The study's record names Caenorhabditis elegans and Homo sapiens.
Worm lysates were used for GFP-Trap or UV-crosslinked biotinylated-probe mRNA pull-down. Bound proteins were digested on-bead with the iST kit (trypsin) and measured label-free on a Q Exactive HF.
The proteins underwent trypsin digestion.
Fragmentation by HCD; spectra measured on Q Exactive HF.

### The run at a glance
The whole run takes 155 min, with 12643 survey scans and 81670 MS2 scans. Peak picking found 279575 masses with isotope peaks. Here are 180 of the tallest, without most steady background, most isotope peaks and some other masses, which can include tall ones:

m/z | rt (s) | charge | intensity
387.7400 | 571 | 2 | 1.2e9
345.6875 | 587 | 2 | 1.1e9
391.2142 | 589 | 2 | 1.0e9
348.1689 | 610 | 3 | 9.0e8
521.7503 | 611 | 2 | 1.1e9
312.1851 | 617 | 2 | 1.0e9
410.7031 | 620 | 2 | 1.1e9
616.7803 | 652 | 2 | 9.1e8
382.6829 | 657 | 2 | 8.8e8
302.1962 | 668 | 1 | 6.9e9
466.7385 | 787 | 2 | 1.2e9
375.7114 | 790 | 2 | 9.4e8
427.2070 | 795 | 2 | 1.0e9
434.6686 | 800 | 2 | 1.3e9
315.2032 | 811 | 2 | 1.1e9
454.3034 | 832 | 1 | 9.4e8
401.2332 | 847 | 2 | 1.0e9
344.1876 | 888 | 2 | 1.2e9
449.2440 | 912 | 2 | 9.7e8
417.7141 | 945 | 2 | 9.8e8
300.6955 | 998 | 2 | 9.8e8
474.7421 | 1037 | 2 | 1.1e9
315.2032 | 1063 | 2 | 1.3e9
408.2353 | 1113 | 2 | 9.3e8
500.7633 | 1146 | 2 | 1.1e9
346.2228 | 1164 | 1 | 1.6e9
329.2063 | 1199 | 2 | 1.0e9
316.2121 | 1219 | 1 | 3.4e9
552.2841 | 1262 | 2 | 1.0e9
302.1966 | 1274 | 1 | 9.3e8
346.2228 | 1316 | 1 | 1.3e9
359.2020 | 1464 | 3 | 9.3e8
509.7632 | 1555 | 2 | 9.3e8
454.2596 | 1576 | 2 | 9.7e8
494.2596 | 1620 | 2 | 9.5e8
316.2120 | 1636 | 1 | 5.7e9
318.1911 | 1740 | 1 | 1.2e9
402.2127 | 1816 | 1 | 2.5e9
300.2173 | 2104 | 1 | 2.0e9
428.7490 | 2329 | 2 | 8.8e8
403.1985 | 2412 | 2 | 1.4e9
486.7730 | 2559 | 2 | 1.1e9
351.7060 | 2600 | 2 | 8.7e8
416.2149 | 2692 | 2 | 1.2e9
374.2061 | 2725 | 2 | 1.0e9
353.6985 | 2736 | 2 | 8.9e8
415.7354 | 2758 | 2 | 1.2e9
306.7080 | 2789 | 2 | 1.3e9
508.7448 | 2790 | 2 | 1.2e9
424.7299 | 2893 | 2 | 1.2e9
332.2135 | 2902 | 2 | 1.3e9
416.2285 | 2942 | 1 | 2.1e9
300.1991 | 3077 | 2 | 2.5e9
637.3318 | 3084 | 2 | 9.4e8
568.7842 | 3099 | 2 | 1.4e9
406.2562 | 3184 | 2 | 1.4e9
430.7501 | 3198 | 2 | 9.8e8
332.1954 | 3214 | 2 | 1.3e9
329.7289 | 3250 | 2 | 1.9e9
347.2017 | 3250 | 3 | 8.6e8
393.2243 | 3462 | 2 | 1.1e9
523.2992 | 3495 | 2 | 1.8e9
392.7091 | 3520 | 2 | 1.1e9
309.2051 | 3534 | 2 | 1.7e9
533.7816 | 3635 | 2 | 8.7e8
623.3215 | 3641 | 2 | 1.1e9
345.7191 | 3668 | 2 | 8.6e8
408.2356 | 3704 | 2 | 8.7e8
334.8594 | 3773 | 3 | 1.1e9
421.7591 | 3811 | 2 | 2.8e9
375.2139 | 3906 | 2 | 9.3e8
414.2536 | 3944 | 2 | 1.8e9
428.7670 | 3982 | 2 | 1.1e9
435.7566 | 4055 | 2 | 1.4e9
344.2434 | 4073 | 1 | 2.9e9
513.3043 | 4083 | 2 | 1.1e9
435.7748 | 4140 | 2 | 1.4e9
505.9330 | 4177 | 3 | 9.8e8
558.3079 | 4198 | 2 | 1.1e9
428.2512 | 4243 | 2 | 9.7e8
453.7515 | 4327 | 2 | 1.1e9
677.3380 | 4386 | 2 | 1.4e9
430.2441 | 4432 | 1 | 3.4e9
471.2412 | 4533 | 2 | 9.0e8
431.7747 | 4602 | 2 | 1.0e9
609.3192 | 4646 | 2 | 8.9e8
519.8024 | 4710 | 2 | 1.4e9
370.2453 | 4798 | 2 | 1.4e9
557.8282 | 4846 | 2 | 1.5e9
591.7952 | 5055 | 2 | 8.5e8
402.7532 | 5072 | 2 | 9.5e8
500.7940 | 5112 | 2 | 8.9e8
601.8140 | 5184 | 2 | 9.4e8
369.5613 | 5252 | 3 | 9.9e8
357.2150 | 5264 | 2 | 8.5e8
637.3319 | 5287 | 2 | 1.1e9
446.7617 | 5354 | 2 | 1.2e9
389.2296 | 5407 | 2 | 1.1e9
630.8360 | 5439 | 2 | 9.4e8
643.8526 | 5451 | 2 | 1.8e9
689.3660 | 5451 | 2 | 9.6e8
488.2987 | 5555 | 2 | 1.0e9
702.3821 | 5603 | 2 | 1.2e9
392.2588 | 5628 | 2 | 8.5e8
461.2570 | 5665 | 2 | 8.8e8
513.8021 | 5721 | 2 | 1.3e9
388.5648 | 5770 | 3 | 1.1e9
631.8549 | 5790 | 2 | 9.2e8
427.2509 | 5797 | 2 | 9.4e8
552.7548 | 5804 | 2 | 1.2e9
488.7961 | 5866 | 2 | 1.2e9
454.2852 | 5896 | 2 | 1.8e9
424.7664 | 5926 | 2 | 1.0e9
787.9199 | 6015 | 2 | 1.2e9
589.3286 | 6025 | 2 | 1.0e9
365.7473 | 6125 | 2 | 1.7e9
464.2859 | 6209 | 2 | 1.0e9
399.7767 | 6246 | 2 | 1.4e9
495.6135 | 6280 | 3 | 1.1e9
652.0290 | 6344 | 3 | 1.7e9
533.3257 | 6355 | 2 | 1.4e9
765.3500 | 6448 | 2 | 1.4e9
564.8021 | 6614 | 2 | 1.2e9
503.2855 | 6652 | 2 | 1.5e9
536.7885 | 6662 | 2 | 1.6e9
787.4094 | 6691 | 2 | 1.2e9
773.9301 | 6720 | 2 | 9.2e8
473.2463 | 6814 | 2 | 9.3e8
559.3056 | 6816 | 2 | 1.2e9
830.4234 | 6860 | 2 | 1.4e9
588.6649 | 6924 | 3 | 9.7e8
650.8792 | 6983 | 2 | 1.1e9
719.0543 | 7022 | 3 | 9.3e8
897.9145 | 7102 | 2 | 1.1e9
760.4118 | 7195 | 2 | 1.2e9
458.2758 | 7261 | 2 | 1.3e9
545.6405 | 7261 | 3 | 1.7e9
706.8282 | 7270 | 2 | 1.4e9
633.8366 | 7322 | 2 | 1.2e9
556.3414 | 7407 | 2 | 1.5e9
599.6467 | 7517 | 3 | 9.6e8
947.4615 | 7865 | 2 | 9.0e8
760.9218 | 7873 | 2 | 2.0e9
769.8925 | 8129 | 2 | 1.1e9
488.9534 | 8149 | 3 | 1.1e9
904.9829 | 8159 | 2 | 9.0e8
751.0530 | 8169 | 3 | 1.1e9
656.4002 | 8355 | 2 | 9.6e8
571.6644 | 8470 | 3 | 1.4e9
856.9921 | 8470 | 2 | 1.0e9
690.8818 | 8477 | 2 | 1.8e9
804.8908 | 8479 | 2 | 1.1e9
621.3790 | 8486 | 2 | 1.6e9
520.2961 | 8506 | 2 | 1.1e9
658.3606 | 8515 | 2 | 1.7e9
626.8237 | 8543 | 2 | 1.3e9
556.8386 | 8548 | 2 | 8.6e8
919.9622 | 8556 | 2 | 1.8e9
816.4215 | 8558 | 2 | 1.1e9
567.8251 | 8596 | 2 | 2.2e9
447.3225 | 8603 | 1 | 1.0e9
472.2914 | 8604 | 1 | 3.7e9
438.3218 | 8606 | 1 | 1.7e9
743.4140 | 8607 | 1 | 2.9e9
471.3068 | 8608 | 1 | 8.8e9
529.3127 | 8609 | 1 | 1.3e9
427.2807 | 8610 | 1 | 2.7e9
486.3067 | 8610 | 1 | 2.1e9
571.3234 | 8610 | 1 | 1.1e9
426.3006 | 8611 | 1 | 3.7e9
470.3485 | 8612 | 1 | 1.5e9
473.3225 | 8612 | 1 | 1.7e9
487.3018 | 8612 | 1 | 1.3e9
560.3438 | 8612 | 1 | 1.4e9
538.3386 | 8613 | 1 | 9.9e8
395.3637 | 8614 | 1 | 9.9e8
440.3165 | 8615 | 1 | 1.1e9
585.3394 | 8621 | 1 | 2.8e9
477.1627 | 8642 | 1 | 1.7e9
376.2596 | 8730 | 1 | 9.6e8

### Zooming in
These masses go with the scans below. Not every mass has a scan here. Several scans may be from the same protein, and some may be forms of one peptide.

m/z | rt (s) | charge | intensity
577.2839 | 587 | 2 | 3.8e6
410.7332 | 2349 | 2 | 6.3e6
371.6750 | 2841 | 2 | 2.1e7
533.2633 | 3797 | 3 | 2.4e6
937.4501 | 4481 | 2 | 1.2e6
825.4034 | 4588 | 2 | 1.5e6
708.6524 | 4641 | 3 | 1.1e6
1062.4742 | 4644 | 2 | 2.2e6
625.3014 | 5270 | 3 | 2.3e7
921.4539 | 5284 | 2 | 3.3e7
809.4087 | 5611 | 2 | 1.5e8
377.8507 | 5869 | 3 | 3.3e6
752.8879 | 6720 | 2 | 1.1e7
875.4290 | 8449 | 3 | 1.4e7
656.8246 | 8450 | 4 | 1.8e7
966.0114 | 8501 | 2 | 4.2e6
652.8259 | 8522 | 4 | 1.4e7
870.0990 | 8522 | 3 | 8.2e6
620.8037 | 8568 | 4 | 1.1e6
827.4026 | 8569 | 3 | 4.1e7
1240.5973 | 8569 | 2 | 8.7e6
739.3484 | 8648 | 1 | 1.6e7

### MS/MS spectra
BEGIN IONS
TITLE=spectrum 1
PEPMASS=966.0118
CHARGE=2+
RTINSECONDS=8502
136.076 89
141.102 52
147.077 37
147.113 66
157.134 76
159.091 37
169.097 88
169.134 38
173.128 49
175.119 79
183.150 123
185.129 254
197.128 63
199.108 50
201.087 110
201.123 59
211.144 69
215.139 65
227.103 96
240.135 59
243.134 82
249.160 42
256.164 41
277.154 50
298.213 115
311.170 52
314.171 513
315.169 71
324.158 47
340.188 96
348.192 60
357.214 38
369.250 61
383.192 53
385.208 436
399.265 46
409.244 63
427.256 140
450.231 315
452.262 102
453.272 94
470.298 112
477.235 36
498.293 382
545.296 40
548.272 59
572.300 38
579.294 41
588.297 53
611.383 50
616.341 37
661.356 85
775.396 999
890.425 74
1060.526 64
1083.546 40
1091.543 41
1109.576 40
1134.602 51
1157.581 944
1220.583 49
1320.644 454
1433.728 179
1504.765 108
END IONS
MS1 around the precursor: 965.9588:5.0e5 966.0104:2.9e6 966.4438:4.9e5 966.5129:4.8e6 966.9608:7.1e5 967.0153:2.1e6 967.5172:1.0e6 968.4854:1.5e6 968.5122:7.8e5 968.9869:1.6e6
Annotation:
  175.119 y1 +R
  450.231 y4 +STS
  775.396 y7 +PLD
  890.425 y8 +D
  1060.526 y10 +AV
  1157.581 y11 +P
  579.294 y11(2+)
  1320.644 y12 +Y
  1433.728 y13 +I
  1504.765 y14 +A
  185.129 b2 +IA
  314.171 b3 +E
  427.256 b4 +L
  498.293 b5 +A
  611.383 b6 +I
  409.244 b4-H2O
  157.134 a2
  470.298 a5
  141.102 PA-CO internal
  169.097 PA internal
  183.150 PL-CO internal
  201.087 AE internal
  211.144 PL internal
  215.139 EL-CO internal
  243.134 EL internal
  249.160 IY-CO internal
  277.154 IY internal
  298.213 LAI internal
  348.192 AIY internal
  383.192 PAVD internal
  385.208 AELA internal
  136.076 imm. Y
Sequences that fit: {"IAELAIYPAVDPLDSTSR": "99%"}
From: ATP synthase subunit beta, mitochondrial (atp-2, P46561)

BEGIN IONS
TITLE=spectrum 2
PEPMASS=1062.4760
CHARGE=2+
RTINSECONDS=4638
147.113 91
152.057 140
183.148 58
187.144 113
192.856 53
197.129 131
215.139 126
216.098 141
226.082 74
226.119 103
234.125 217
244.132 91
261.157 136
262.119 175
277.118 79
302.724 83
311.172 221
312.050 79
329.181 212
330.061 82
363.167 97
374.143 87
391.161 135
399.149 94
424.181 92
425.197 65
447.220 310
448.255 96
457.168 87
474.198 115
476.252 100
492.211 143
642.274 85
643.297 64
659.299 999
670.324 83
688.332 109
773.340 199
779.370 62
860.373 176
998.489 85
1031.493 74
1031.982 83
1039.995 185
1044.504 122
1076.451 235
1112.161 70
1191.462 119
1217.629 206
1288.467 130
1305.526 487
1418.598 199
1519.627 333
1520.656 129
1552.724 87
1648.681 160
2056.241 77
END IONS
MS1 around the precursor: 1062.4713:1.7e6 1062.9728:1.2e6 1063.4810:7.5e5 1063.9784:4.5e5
Annotation:
  147.113 y1 +K
  261.157 y2 +N
  447.220 y4 +GE
  659.299 y6 +PD
  773.340 y7 +N
  860.373 y8 +S
  1076.451 y10 +SE
  1191.462 y11 +D
  1305.526 y12 +N
  1418.598 y13 +I
  1519.627 y14 +T
  1648.681 y15 +E
  215.139 b2 +LT
  329.181 b3 +N
  476.252 b4 +F
  244.132 y2-NH3
  642.274 y6-NH3
  197.129 b2-H2O
  311.172 b3-H2O
  688.332 b6-H2O
  187.144 a2
  448.255 a4
  216.098 TN internal
  234.125 NF-CO internal
  262.119 NF internal
  277.118 FE internal
  363.167 TNF internal
  391.161 NFE internal
  399.149 PDGE internal
  492.211 TNFE internal
Sequences that fit: {"LTNFETINDSESNPDGENK": "99%"}
From: Glycoprotein (CELE_Y65A5A.2, D3KFX0)

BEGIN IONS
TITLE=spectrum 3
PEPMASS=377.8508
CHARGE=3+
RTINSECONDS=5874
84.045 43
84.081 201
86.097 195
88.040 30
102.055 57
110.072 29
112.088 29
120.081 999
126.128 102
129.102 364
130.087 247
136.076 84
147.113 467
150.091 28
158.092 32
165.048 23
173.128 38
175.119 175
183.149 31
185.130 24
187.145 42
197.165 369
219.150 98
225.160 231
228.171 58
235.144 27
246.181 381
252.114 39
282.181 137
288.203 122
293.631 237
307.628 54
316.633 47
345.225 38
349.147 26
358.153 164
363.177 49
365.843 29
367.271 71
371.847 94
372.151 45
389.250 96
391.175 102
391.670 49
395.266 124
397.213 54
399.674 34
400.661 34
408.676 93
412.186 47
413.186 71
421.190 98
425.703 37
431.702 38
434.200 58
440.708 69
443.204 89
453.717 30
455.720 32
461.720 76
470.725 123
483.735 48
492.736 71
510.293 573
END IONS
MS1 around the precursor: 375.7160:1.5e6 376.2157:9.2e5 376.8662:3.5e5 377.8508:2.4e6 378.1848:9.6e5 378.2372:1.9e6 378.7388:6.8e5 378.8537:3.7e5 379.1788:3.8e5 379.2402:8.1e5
Annotation:
  175.119 y1 +R
  288.203 y2 +I
  389.250 y3 +T
  443.204 y7(2+)
  492.736 y8(2+) +V
  158.092 y1-NH3
  391.175 y6-NH3(2+)
  434.200 y7-H2O(2+)
  483.735 y8-H2O(2+)
  219.150 a2
  371.847 precursor-H2O(3+)
  84.045 imm. E-H2O
  86.097 imm. L/I
  102.055 imm. E
  112.088 imm. R-NH3
  120.081 imm. F
Sequences that fit: {"FVSLEETIR and a calcium ion in place of two protons (+37.947 Da), position not fixed by the fragments": "40%"}
From: ATP synthase subunit beta, mitochondrial (atp-2, P46561), if the peptide is right

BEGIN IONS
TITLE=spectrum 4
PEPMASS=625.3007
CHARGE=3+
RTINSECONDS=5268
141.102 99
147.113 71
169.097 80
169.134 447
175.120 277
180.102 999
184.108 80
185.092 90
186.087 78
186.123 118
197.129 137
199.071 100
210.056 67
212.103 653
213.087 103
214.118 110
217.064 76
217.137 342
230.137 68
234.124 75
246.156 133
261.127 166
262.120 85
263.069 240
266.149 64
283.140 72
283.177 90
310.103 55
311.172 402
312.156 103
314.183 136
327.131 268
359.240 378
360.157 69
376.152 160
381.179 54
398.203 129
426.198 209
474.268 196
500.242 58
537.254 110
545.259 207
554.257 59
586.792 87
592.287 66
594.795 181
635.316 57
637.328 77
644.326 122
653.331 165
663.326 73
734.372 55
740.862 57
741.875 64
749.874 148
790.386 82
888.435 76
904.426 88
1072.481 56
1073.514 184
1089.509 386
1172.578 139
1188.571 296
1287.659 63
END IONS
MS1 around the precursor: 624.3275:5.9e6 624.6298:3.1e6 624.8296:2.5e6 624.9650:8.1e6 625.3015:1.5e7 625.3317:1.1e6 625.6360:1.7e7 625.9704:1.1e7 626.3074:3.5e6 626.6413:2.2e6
Annotation:
  175.120 y1 +R
  246.156 y2 +A
  359.240 y3 +I
  474.268 y4 +D
  637.328 y5 +Y
  790.386 y6 +H[+15.9949]
  904.426 y7 +N
  1089.509 y9 +GQ
  545.259 y9(2+)
  1188.571 y10 +V
  594.795 y10(2+)
  1287.659 y11 +V
  644.326 y11(2+)
  749.874 y13(2+) +PN
  261.127 b2 +IM[+15.9949]
  376.152 b3 +D
  1072.481 y9-NH3
  635.316 y11-H2O(2+)
  740.862 y13-H2O(2+)
  197.129 b2-CH4SO
  312.156 b3-CH4SO
  311.172 PNV internal
  327.131 DPN internal
  426.198 DPNV internal
Sequences that fit: {"IM[+15.9949]DPNVVGQNH[+15.9949]YDIAR": "70%"}
From: ATP synthase subunit beta, mitochondrial (atp-2, P46561), if the peptide is right

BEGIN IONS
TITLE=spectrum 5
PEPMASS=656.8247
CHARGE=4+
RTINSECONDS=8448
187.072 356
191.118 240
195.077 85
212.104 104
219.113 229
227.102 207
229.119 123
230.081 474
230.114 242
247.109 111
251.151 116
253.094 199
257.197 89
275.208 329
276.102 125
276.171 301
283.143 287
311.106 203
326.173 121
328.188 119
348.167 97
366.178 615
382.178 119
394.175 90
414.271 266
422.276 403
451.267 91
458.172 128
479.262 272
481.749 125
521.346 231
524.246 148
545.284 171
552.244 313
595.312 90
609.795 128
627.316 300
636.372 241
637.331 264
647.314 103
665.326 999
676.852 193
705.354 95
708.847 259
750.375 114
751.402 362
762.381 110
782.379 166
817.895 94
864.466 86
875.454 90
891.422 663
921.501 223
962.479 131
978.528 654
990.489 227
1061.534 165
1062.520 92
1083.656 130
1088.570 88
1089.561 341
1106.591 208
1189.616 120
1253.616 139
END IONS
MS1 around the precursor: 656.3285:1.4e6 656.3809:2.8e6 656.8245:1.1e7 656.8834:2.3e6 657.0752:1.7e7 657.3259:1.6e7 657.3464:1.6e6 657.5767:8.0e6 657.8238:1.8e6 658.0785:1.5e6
Annotation:
  275.208 y2 +KK
  422.276 y3 +F
  521.346 y4 +V
  636.372 y5 +D
  751.402 y6 +D
  921.501 y8 +GI
  978.528 y9 +G
  1106.591 y10 +Q
  1253.616 y11 +M[+15.9949]
  627.316 y11(2+)
  708.847 y12(2+) +Y
  782.379 y13(2+) +F
  817.895 y14(2+) +A
  187.072 b2 +GE
  552.244 b5 +LDH
  665.326 b6 +L
  762.381 b7 +P
  891.422 b8 +E
  990.489 b9 +V
  1061.534 b10 +A
  257.197 y2-H2O
  1088.570 y10-H2O
  1089.561 y10-NH3
  545.284 y10-NH3(2+)
  1189.616 y11-CH4SO
  595.312 y11-CH4SO(2+)
  647.314 b6-H2O
  524.246 a5
  637.331 a6
  191.118 AF-CO internal
  219.113 AF internal
  227.102 PE internal
  229.119 LD internal
  251.151 HL internal
  253.094 DH internal
  276.102 M[+15.9949]Q internal
  276.171 FK internal
  311.106 YM[+15.9949] internal
  326.173 PEV internal
  366.178 LDH internal
  382.178 AFY internal
  458.172 FYM[+15.9949] internal
  479.262 LDHL internal
Sequences that fit: {"GELDHLPEVAFYM[+15.9949]QGGIDDVFKK": "99%"}
From: ATP synthase subunit beta, mitochondrial (atp-2, P46561)

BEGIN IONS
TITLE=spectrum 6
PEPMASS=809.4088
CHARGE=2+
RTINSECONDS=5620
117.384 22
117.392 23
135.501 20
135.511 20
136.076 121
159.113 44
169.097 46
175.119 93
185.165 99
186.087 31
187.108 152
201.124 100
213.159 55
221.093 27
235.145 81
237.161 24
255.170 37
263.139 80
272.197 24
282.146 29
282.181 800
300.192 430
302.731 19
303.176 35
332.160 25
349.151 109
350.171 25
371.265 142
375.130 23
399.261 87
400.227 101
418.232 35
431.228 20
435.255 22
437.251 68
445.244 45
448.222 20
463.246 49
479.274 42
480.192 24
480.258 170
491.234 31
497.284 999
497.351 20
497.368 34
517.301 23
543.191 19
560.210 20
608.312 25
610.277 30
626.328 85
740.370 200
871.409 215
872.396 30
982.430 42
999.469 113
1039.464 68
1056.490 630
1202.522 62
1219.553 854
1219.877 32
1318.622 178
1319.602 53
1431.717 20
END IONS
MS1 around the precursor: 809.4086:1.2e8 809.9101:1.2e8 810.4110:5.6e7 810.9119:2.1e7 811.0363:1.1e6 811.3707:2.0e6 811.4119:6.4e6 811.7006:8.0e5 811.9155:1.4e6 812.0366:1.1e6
Annotation:
  175.119 y1 +R
  303.176 y3 +GA
  400.227 y4 +P
  497.284 y5 +P
  626.328 y6 +E
  740.370 y7 +N
  871.409 y8 +M
  999.469 y9 +Q
  1056.490 y10 +G
  1219.553 y11 +Y
  610.277 y11(2+)
  1318.622 y12 +V
  1431.717 y13 +L
  187.108 b2 +VS
  300.192 b3 +L
  399.261 b4 +V
  480.258 y5-NH3
  608.312 y6-H2O
  491.234 y9-H2O(2+)
  1039.464 y10-NH3
  1202.522 y11-NH3
  169.097 b2-H2O
  282.181 b3-H2O
  159.113 a2
  272.197 a3
  371.265 a4
  185.165 LV-CO internal
  186.087 GQ internal
  201.124 SL internal
  213.159 LV internal
  221.093 YG internal
  235.145 VY-CO internal
  263.139 VY internal
  349.151 YGQ internal
  448.222 VYGQ internal
  480.192 YGQM internal
  136.076 imm. Y
Sequences that fit: {"VSLVYGQMNEPPGAR": "99%"}
From: ATP synthase subunit beta, mitochondrial (atp-2, P46561)

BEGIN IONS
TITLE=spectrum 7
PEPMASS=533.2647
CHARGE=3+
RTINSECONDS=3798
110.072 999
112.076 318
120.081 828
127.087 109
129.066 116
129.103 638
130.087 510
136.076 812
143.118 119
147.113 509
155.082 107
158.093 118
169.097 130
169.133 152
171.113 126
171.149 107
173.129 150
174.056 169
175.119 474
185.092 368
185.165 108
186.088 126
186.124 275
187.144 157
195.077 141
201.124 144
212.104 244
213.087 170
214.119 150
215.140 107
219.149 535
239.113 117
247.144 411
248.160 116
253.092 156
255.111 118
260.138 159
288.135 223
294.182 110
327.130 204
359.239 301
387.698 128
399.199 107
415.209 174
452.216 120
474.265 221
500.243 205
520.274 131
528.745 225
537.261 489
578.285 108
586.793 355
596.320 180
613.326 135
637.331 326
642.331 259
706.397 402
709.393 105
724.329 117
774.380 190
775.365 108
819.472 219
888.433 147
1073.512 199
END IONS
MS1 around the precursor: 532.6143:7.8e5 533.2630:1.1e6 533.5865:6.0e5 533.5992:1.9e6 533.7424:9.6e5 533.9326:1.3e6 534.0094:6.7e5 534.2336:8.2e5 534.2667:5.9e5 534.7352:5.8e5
Annotation:
  175.119 y1 +R
  359.239 y3 +IA
  474.265 y4 +D
  637.331 y5 +Y
  387.698 y6(2+) +H
  888.433 y7 +N
  1073.512 y9 +GQ
  537.261 y9(2+)
  586.793 y10(2+) +V
  213.087 b2 +DP
  327.130 b3 +N
  158.093 y1-NH3
  528.745 y9-NH3(2+)
  578.285 y10-NH3(2+)
  195.077 b2-H2O
  185.092 a2
  399.199 VGQN internal
  110.072 imm. H
  136.076 imm. Y
Sequences that fit: {"DPNVVGQNHYDIAR": "99%"}
From: ATP synthase subunit beta, mitochondrial (atp-2, P46561)

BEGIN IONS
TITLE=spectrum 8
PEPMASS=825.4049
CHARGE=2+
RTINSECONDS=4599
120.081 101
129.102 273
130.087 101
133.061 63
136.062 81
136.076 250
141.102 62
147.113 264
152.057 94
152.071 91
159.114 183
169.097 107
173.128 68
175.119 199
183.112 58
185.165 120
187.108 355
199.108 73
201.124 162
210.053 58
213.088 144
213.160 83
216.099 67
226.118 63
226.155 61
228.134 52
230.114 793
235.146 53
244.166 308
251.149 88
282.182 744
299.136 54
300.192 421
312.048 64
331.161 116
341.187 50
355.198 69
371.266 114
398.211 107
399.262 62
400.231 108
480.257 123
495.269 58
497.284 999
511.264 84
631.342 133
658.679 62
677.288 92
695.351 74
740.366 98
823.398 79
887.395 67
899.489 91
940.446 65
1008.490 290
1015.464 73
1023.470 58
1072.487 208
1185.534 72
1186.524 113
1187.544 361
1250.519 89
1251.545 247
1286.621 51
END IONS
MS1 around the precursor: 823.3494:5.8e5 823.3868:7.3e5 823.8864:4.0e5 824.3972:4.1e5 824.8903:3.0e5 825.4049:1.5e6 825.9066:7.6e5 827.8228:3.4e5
Annotation: no assignments
Sequences that fit: no confident match

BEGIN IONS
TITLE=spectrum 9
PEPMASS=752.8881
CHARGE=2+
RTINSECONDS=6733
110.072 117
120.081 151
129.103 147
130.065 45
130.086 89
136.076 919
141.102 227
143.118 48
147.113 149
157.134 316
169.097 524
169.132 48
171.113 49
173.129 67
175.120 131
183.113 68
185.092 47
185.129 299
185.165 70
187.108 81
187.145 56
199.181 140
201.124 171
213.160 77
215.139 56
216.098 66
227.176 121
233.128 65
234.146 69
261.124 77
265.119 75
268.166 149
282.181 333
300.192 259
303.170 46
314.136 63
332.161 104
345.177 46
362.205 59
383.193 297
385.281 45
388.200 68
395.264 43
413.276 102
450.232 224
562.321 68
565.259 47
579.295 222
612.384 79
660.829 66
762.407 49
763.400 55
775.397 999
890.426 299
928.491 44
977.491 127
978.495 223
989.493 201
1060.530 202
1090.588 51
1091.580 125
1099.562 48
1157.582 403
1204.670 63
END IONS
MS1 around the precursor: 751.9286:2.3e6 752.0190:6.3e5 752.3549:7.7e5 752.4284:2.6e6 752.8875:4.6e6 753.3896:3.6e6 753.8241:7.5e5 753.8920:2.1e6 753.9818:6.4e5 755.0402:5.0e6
Relative to scan 1, this peptide measures about 426.25 Da lighter. The peaks in common include scan 1's y1, y4, y7, y8, y10, y11 and y11(2+).
Annotation:
  175.120 y1 +R
  450.232 y4 +STS
  565.259 y5 +D
  775.397 y7 +PL
  388.200 y7(2+)
  890.426 y8 +D
  989.493 y9 +V
  1060.530 y10 +A
  1157.582 y11 +P
  579.295 y11(2+)
  660.829 y12(2+) +Y
  185.129 b2 +AI
  157.134 a2
  141.102 PA-CO internal
  143.118 AV-CO internal
  169.097 PA internal
  171.113 AV internal
  233.128 YP-CO internal
  261.124 YP internal
  268.166 PAV internal
  332.161 YPA internal
  383.193 PAVD internal
  136.076 imm. Y
Sequences that fit: {"AIYPAVDPLDSTSR": "99%"}
From: ATP synthase subunit beta, mitochondrial (atp-2, P46561)

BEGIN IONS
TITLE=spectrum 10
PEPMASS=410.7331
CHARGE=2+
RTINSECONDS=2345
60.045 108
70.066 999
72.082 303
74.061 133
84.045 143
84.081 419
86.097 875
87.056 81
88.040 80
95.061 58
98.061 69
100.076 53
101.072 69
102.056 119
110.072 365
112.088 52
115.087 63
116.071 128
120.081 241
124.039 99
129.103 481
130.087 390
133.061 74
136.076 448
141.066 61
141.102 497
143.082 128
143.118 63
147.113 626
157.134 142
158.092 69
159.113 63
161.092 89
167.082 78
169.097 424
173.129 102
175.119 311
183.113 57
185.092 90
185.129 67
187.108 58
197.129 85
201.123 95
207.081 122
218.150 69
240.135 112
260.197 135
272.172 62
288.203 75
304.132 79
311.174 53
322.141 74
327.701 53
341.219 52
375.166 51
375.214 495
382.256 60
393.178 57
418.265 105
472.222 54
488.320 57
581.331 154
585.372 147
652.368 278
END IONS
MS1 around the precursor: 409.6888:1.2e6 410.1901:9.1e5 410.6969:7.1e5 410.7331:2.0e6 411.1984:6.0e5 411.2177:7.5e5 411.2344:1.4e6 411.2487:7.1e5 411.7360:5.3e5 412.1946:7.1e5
Annotation:
  147.113 y1 +K
  260.197 y2 +L
  418.265 y4 +SA
  581.331 y5 +Y
  652.368 y6 +A
  375.214 y7(2+) +P
  169.097 b2 +AP
  240.135 b3 +A
  129.103 y1-H2O
  130.087 y1-NH3
  201.123 y4-NH3(2+)
  472.222 b5-H2O
  141.102 a2
  157.134 AL-CO internal
  185.129 AL internal
  322.141 AYS internal
  393.178 AYSA internal
  60.045 imm. S
  70.066 imm. P
  84.081 imm. K-NH3
  86.097 imm. L/I
  136.076 imm. Y
Sequences that fit: {"APAYSALK": "99%"}
From: NADPH-dependent 3-demethoxyubiquinone 3-hydroxylase, mitochondrial (clk-1, P48376)

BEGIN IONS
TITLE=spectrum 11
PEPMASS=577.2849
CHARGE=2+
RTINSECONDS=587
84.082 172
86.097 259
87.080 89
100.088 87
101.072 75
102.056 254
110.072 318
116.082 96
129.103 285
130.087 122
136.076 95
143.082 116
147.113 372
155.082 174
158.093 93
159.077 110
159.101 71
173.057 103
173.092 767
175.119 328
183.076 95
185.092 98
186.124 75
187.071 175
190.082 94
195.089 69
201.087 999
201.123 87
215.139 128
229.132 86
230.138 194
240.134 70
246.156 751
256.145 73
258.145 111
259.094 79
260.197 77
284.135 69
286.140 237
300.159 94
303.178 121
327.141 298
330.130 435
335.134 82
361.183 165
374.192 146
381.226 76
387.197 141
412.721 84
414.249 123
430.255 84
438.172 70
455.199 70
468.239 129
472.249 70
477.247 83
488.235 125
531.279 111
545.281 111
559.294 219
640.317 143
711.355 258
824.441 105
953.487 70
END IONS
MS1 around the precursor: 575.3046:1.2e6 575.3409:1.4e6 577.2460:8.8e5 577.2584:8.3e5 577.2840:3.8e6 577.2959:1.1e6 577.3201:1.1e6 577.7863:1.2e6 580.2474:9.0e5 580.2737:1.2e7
Annotation:
  190.082 y2 +GN
  327.141 y3 +H
  455.199 y4 +Q
  640.317 y5 +K[+57.0215]
  711.355 y6 +A
  824.441 y7 +L
  412.721 y7(2+)
  953.487 y8 +E
  477.247 y8(2+)
  201.087 b2 +AE
  330.130 b3 +E
  173.057 y2-NH3
  438.172 y4-NH3
  468.239 y8-H2O(2+)
  183.076 b2-H2O
  173.092 a2
  86.097 imm. L/I
  101.072 imm. Q
  102.056 imm. E
  110.072 imm. H
Sequences that fit: {"AEELAK[+57.0215]QHGN": "90%"}
From: ATP synthase subunit beta, mitochondrial (atp-2, P46561)

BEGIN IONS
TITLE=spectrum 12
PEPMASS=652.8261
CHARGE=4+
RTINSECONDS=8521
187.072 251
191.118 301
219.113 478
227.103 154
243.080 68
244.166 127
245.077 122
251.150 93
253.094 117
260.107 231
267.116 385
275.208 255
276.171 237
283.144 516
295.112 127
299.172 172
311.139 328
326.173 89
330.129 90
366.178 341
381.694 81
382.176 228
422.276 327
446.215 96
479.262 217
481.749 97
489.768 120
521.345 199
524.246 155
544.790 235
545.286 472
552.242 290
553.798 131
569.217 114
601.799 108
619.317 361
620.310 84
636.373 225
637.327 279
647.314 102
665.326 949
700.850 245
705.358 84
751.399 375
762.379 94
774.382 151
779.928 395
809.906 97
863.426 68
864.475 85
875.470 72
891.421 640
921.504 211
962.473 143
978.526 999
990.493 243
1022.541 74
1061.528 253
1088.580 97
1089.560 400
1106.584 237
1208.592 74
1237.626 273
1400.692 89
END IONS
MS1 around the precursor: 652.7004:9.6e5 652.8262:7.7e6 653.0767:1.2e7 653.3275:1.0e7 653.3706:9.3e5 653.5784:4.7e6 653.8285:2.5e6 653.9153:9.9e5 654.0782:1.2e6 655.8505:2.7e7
Against scan 5, the neutral mass is about 15.99 Da lighter. The peaks in common include that scan's y2, y3, y4, y5, y6, y8, y9 and y10. Shifted by that mass, divided by the ion's charge: that scan's y11 to 1237.626, y11(2+) to 619.317, y12(2+) to 700.850, y13(2+) to 774.382, y14(2+) to 809.906.
Annotation:
  275.208 y2 +KK
  422.276 y3 +F
  521.345 y4 +V
  636.373 y5 +D
  751.399 y6 +D
  864.475 y7 +I
  921.504 y8 +G
  978.526 y9 +G
  489.768 y9(2+)
  1106.584 y10 +Q
  553.798 y10(2+)
  1237.626 y11 +M
  619.317 y11(2+)
  1400.692 y12 +Y
  700.850 y12(2+)
  774.382 y13(2+) +F
  809.906 y14(2+) +A
  187.072 b2 +GE
  552.242 b5 +LDH
  665.326 b6 +L
  762.379 b7 +P
  381.694 b7(2+)
  891.421 b8 +E
  446.215 b8(2+)
  990.493 b9 +V
  1061.528 b10 +A
  1208.592 b11 +F
  1088.580 y10-H2O
  1089.560 y10-NH3
  544.790 y10-H2O(2+)
  545.286 y10-NH3(2+)
  647.314 b6-H2O
  524.246 a5
  637.327 a6
  863.426 a8
  191.118 AF-CO internal
  219.113 AF internal
  227.103 PE internal
  251.150 HL internal
  253.094 DH internal
  260.107 MQ internal
  267.116 YM-CO internal
  276.171 FK internal
  283.144 FY-CO internal
  295.112 YM internal
  311.139 FY internal
  326.173 PEV internal
  330.129 DDV internal
  366.178 LDH internal
  382.176 AFY internal
  479.262 LDHL internal
Sequences that fit: {"GELDHLPEVAFYMQGGIDDVFKK": "99%"}
From: ATP synthase subunit beta, mitochondrial (atp-2, P46561)

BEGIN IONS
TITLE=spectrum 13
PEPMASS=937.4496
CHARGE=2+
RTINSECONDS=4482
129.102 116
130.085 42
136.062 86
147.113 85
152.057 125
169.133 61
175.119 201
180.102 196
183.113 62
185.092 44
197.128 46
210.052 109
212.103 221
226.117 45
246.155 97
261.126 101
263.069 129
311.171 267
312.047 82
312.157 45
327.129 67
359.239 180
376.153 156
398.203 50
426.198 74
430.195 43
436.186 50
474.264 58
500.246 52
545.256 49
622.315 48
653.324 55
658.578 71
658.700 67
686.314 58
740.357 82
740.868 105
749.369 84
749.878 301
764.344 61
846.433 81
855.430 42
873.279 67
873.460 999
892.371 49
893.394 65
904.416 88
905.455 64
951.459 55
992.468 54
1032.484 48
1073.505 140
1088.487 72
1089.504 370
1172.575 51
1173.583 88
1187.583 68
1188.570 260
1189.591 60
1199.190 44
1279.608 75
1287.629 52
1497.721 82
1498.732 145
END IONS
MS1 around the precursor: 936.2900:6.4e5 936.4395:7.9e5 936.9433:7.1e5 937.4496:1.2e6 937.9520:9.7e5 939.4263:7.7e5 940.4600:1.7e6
Against scan 7, this peptide measures about 276.11 Da heavier. Recurring here: that scan's y1, y3 and y4.
Annotation:
  175.119 y1 +R
  246.155 y2 +A
  359.239 y3 +I
  474.264 y4 +D
  904.416 y7 +NH[+15.9949]Y
  1032.484 y8 +Q
  1089.504 y9 +G
  545.256 y9(2+)
  1188.570 y10 +V
  1287.629 y11 +V
  1498.732 y13 +PN
  749.878 y13(2+)
  261.126 b2 +IM[+15.9949]
  376.153 b3 +D
  686.314 b6 +PNV
  740.868 y13-H2O(2+)
  197.128 b2-CH4SO
  312.157 b3-CH4SO
  622.315 b6-CH4SO
  311.171 PNV internal
  327.129 DPN internal
  426.198 DPNV internal
Sequences that fit: {"IM[+15.9949]DPNVVGQNH[+15.9949]YDIAR": "50%"}
From: ATP synthase subunit beta, mitochondrial (atp-2, P46561), if the peptide is right

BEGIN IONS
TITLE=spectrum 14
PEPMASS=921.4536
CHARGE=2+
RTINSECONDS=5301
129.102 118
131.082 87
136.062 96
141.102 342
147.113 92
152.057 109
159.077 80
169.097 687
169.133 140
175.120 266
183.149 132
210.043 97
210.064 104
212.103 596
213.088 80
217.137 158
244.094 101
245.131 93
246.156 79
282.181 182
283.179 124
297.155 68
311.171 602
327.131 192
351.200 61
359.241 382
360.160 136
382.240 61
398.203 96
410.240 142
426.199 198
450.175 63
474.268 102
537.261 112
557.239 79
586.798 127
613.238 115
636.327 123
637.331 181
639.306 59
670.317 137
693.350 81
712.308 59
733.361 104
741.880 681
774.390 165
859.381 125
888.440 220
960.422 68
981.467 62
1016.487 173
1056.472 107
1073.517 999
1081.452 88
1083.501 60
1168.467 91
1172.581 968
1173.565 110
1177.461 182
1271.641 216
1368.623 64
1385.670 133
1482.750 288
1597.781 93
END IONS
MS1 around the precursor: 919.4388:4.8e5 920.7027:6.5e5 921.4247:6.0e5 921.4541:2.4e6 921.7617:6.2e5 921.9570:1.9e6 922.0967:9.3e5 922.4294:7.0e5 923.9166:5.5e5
Relative to scan 7, this peptide measures about 244.12 Da heavier. The peaks in common include scan 7's y1, y3, y4, y5, y7, y9, y9(2+) and y10(2+).
Annotation:
  175.120 y1 +R
  246.156 y2 +A
  359.241 y3 +I
  474.268 y4 +D
  637.331 y5 +Y
  774.390 y6 +H
  888.440 y7 +N
  1016.487 y8 +Q
  1073.517 y9 +G
  537.261 y9(2+)
  1172.581 y10 +V
  586.798 y10(2+)
  1271.641 y11 +V
  636.327 y11(2+)
  693.350 y12(2+) +N
  1482.750 y13 +P
  741.880 y13(2+)
  1597.781 y14 +D
  245.131 b2 +IM
  360.160 b3 +D
  670.317 b6 +PNV
  1368.623 b12
  1056.472 y9-NH3
  733.361 y13-NH3(2+)
  217.137 a2
  212.103 PN internal
  213.088 DP internal
  311.171 PNV internal
  327.131 DPN internal
  410.240 PNVV internal
  426.199 DPNV internal
Sequences that fit: {"IMDPNVVGQNHYDIAR": "99%"}
From: ATP synthase subunit beta, mitochondrial (atp-2, P46561)

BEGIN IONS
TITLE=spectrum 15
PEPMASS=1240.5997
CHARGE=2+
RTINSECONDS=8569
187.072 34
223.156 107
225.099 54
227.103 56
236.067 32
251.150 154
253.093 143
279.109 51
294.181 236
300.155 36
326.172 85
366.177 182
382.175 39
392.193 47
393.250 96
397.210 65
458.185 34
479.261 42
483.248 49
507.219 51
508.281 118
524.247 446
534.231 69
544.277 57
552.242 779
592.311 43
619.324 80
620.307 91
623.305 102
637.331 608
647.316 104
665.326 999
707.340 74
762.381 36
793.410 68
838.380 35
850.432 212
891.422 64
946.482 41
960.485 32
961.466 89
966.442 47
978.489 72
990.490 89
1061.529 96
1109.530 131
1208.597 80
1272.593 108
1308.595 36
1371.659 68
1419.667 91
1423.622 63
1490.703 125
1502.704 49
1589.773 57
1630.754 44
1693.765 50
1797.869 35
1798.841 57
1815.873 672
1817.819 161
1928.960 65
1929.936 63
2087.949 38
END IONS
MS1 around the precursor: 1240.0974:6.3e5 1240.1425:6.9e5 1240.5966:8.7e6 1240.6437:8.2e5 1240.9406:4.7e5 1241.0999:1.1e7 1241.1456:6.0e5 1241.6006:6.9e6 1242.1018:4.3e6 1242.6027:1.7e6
Relative to scan 12, the neutral mass is about 128.09 Da lighter. Shared peaks include scan 12's b2, b5, b6, b7, b8, b9, b10 and b11. Shifted by that mass: scan 12's y3 to 294.181 (y2 here), y4 to 393.250 (y3 here), y5 to 508.281 (y4 here), y6 to 623.305 (y5 here), y8 to 793.410 (y7 here).
Annotation:
  294.181 y2 +FK
  393.250 y3 +V
  508.281 y4 +D
  623.305 y5 +D
  793.410 y7 +GI
  850.432 y8 +G
  978.489 y9 +Q
  1109.530 y10 +M
  1272.593 y11 +Y
  1419.667 y12 +F
  1490.703 y13 +A
  1589.773 y14 +V
  1815.873 y16 +PE
  1928.960 y17 +L
  187.072 b2 +GE
  300.155 b3 +L
  552.242 b5 +DH
  665.326 b6 +L
  762.381 b7 +P
  891.422 b8 +E
  990.490 b9 +V
  1061.529 b10 +A
  1208.597 b11 +F
  1371.659 b12 +Y
  1502.704 b13 +M
  1630.754 b14 +Q
  2087.949 b19
  960.485 y9-H2O
  961.466 y9-NH3
  1797.869 y16-H2O
  1798.841 y16-NH3
  534.231 b5-H2O
  647.316 b6-H2O
  524.247 a5
  637.331 a6
  223.156 HL-CO internal
  225.099 DH-CO internal
  227.103 PE internal
  251.150 HL internal
  253.093 DH internal
  326.172 PEV internal
  366.177 LDH internal
  382.175 AFY internal
  397.210 PEVA internal
  479.261 LDHL internal
  544.277 PEVAF internal
  707.340 PEVAFY internal
Sequences that fit: {"GELDHLPEVAFYMQGGIDDVFK": "99%"}
From: ATP synthase subunit beta, mitochondrial (atp-2, P46561)

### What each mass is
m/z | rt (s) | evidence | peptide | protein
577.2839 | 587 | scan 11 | AEELAK[+57.0215]QHGN | atp-2
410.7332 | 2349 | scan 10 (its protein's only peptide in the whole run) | APAYSALK | clk-1 (rests on one peptide)
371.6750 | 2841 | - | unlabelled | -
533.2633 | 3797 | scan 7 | DPNVVGQNHYDIAR | atp-2
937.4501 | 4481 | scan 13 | IM[+15.9949]DPNVVGQNH[+15.9949]YDIAR (uncertain) | atp-2, if the peptide is right
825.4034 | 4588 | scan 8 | unlabelled | -
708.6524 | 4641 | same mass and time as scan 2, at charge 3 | LTNFETINDSESNPDGENK | Glycoprotein (D3KFX0)
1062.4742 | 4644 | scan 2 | LTNFETINDSESNPDGENK | Glycoprotein (D3KFX0)
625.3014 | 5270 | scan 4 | IM[+15.9949]DPNVVGQNH[+15.9949]YDIAR (uncertain) | atp-2, if the peptide is right
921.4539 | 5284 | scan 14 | IMDPNVVGQNHYDIAR | atp-2
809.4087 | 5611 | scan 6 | VSLVYGQMNEPPGAR | atp-2
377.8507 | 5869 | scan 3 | FVSLEETIR and a calcium ion in place of two protons (+37.947 Da), position not fixed by the fragments (only a guess) | atp-2, if the peptide is right
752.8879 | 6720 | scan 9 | AIYPAVDPLDSTSR | atp-2
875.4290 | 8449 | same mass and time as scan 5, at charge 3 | GELDHLPEVAFYM[+15.9949]QGGIDDVFKK | atp-2
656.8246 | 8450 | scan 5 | GELDHLPEVAFYM[+15.9949]QGGIDDVFKK | atp-2
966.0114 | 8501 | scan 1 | IAELAIYPAVDPLDSTSR | atp-2
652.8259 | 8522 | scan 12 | GELDHLPEVAFYMQGGIDDVFKK | atp-2
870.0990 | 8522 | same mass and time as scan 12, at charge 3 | GELDHLPEVAFYMQGGIDDVFKK | atp-2
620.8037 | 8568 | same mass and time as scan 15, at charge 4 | GELDHLPEVAFYMQGGIDDVFK | atp-2
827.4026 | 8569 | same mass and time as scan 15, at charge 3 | GELDHLPEVAFYMQGGIDDVFK | atp-2
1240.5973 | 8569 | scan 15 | GELDHLPEVAFYMQGGIDDVFK | atp-2
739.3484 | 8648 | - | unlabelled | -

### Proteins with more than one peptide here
- Scans 1, 5, 6, 7, 9, 11, 12, 14 and 15: 8 peptides of ATP synthase subunit beta, mitochondrial (atp-2, P46561). These scans cover residues 274-288, 398-431 and 506-538 of its 538 residues. Scans 3, 4 and 13 may belong here too.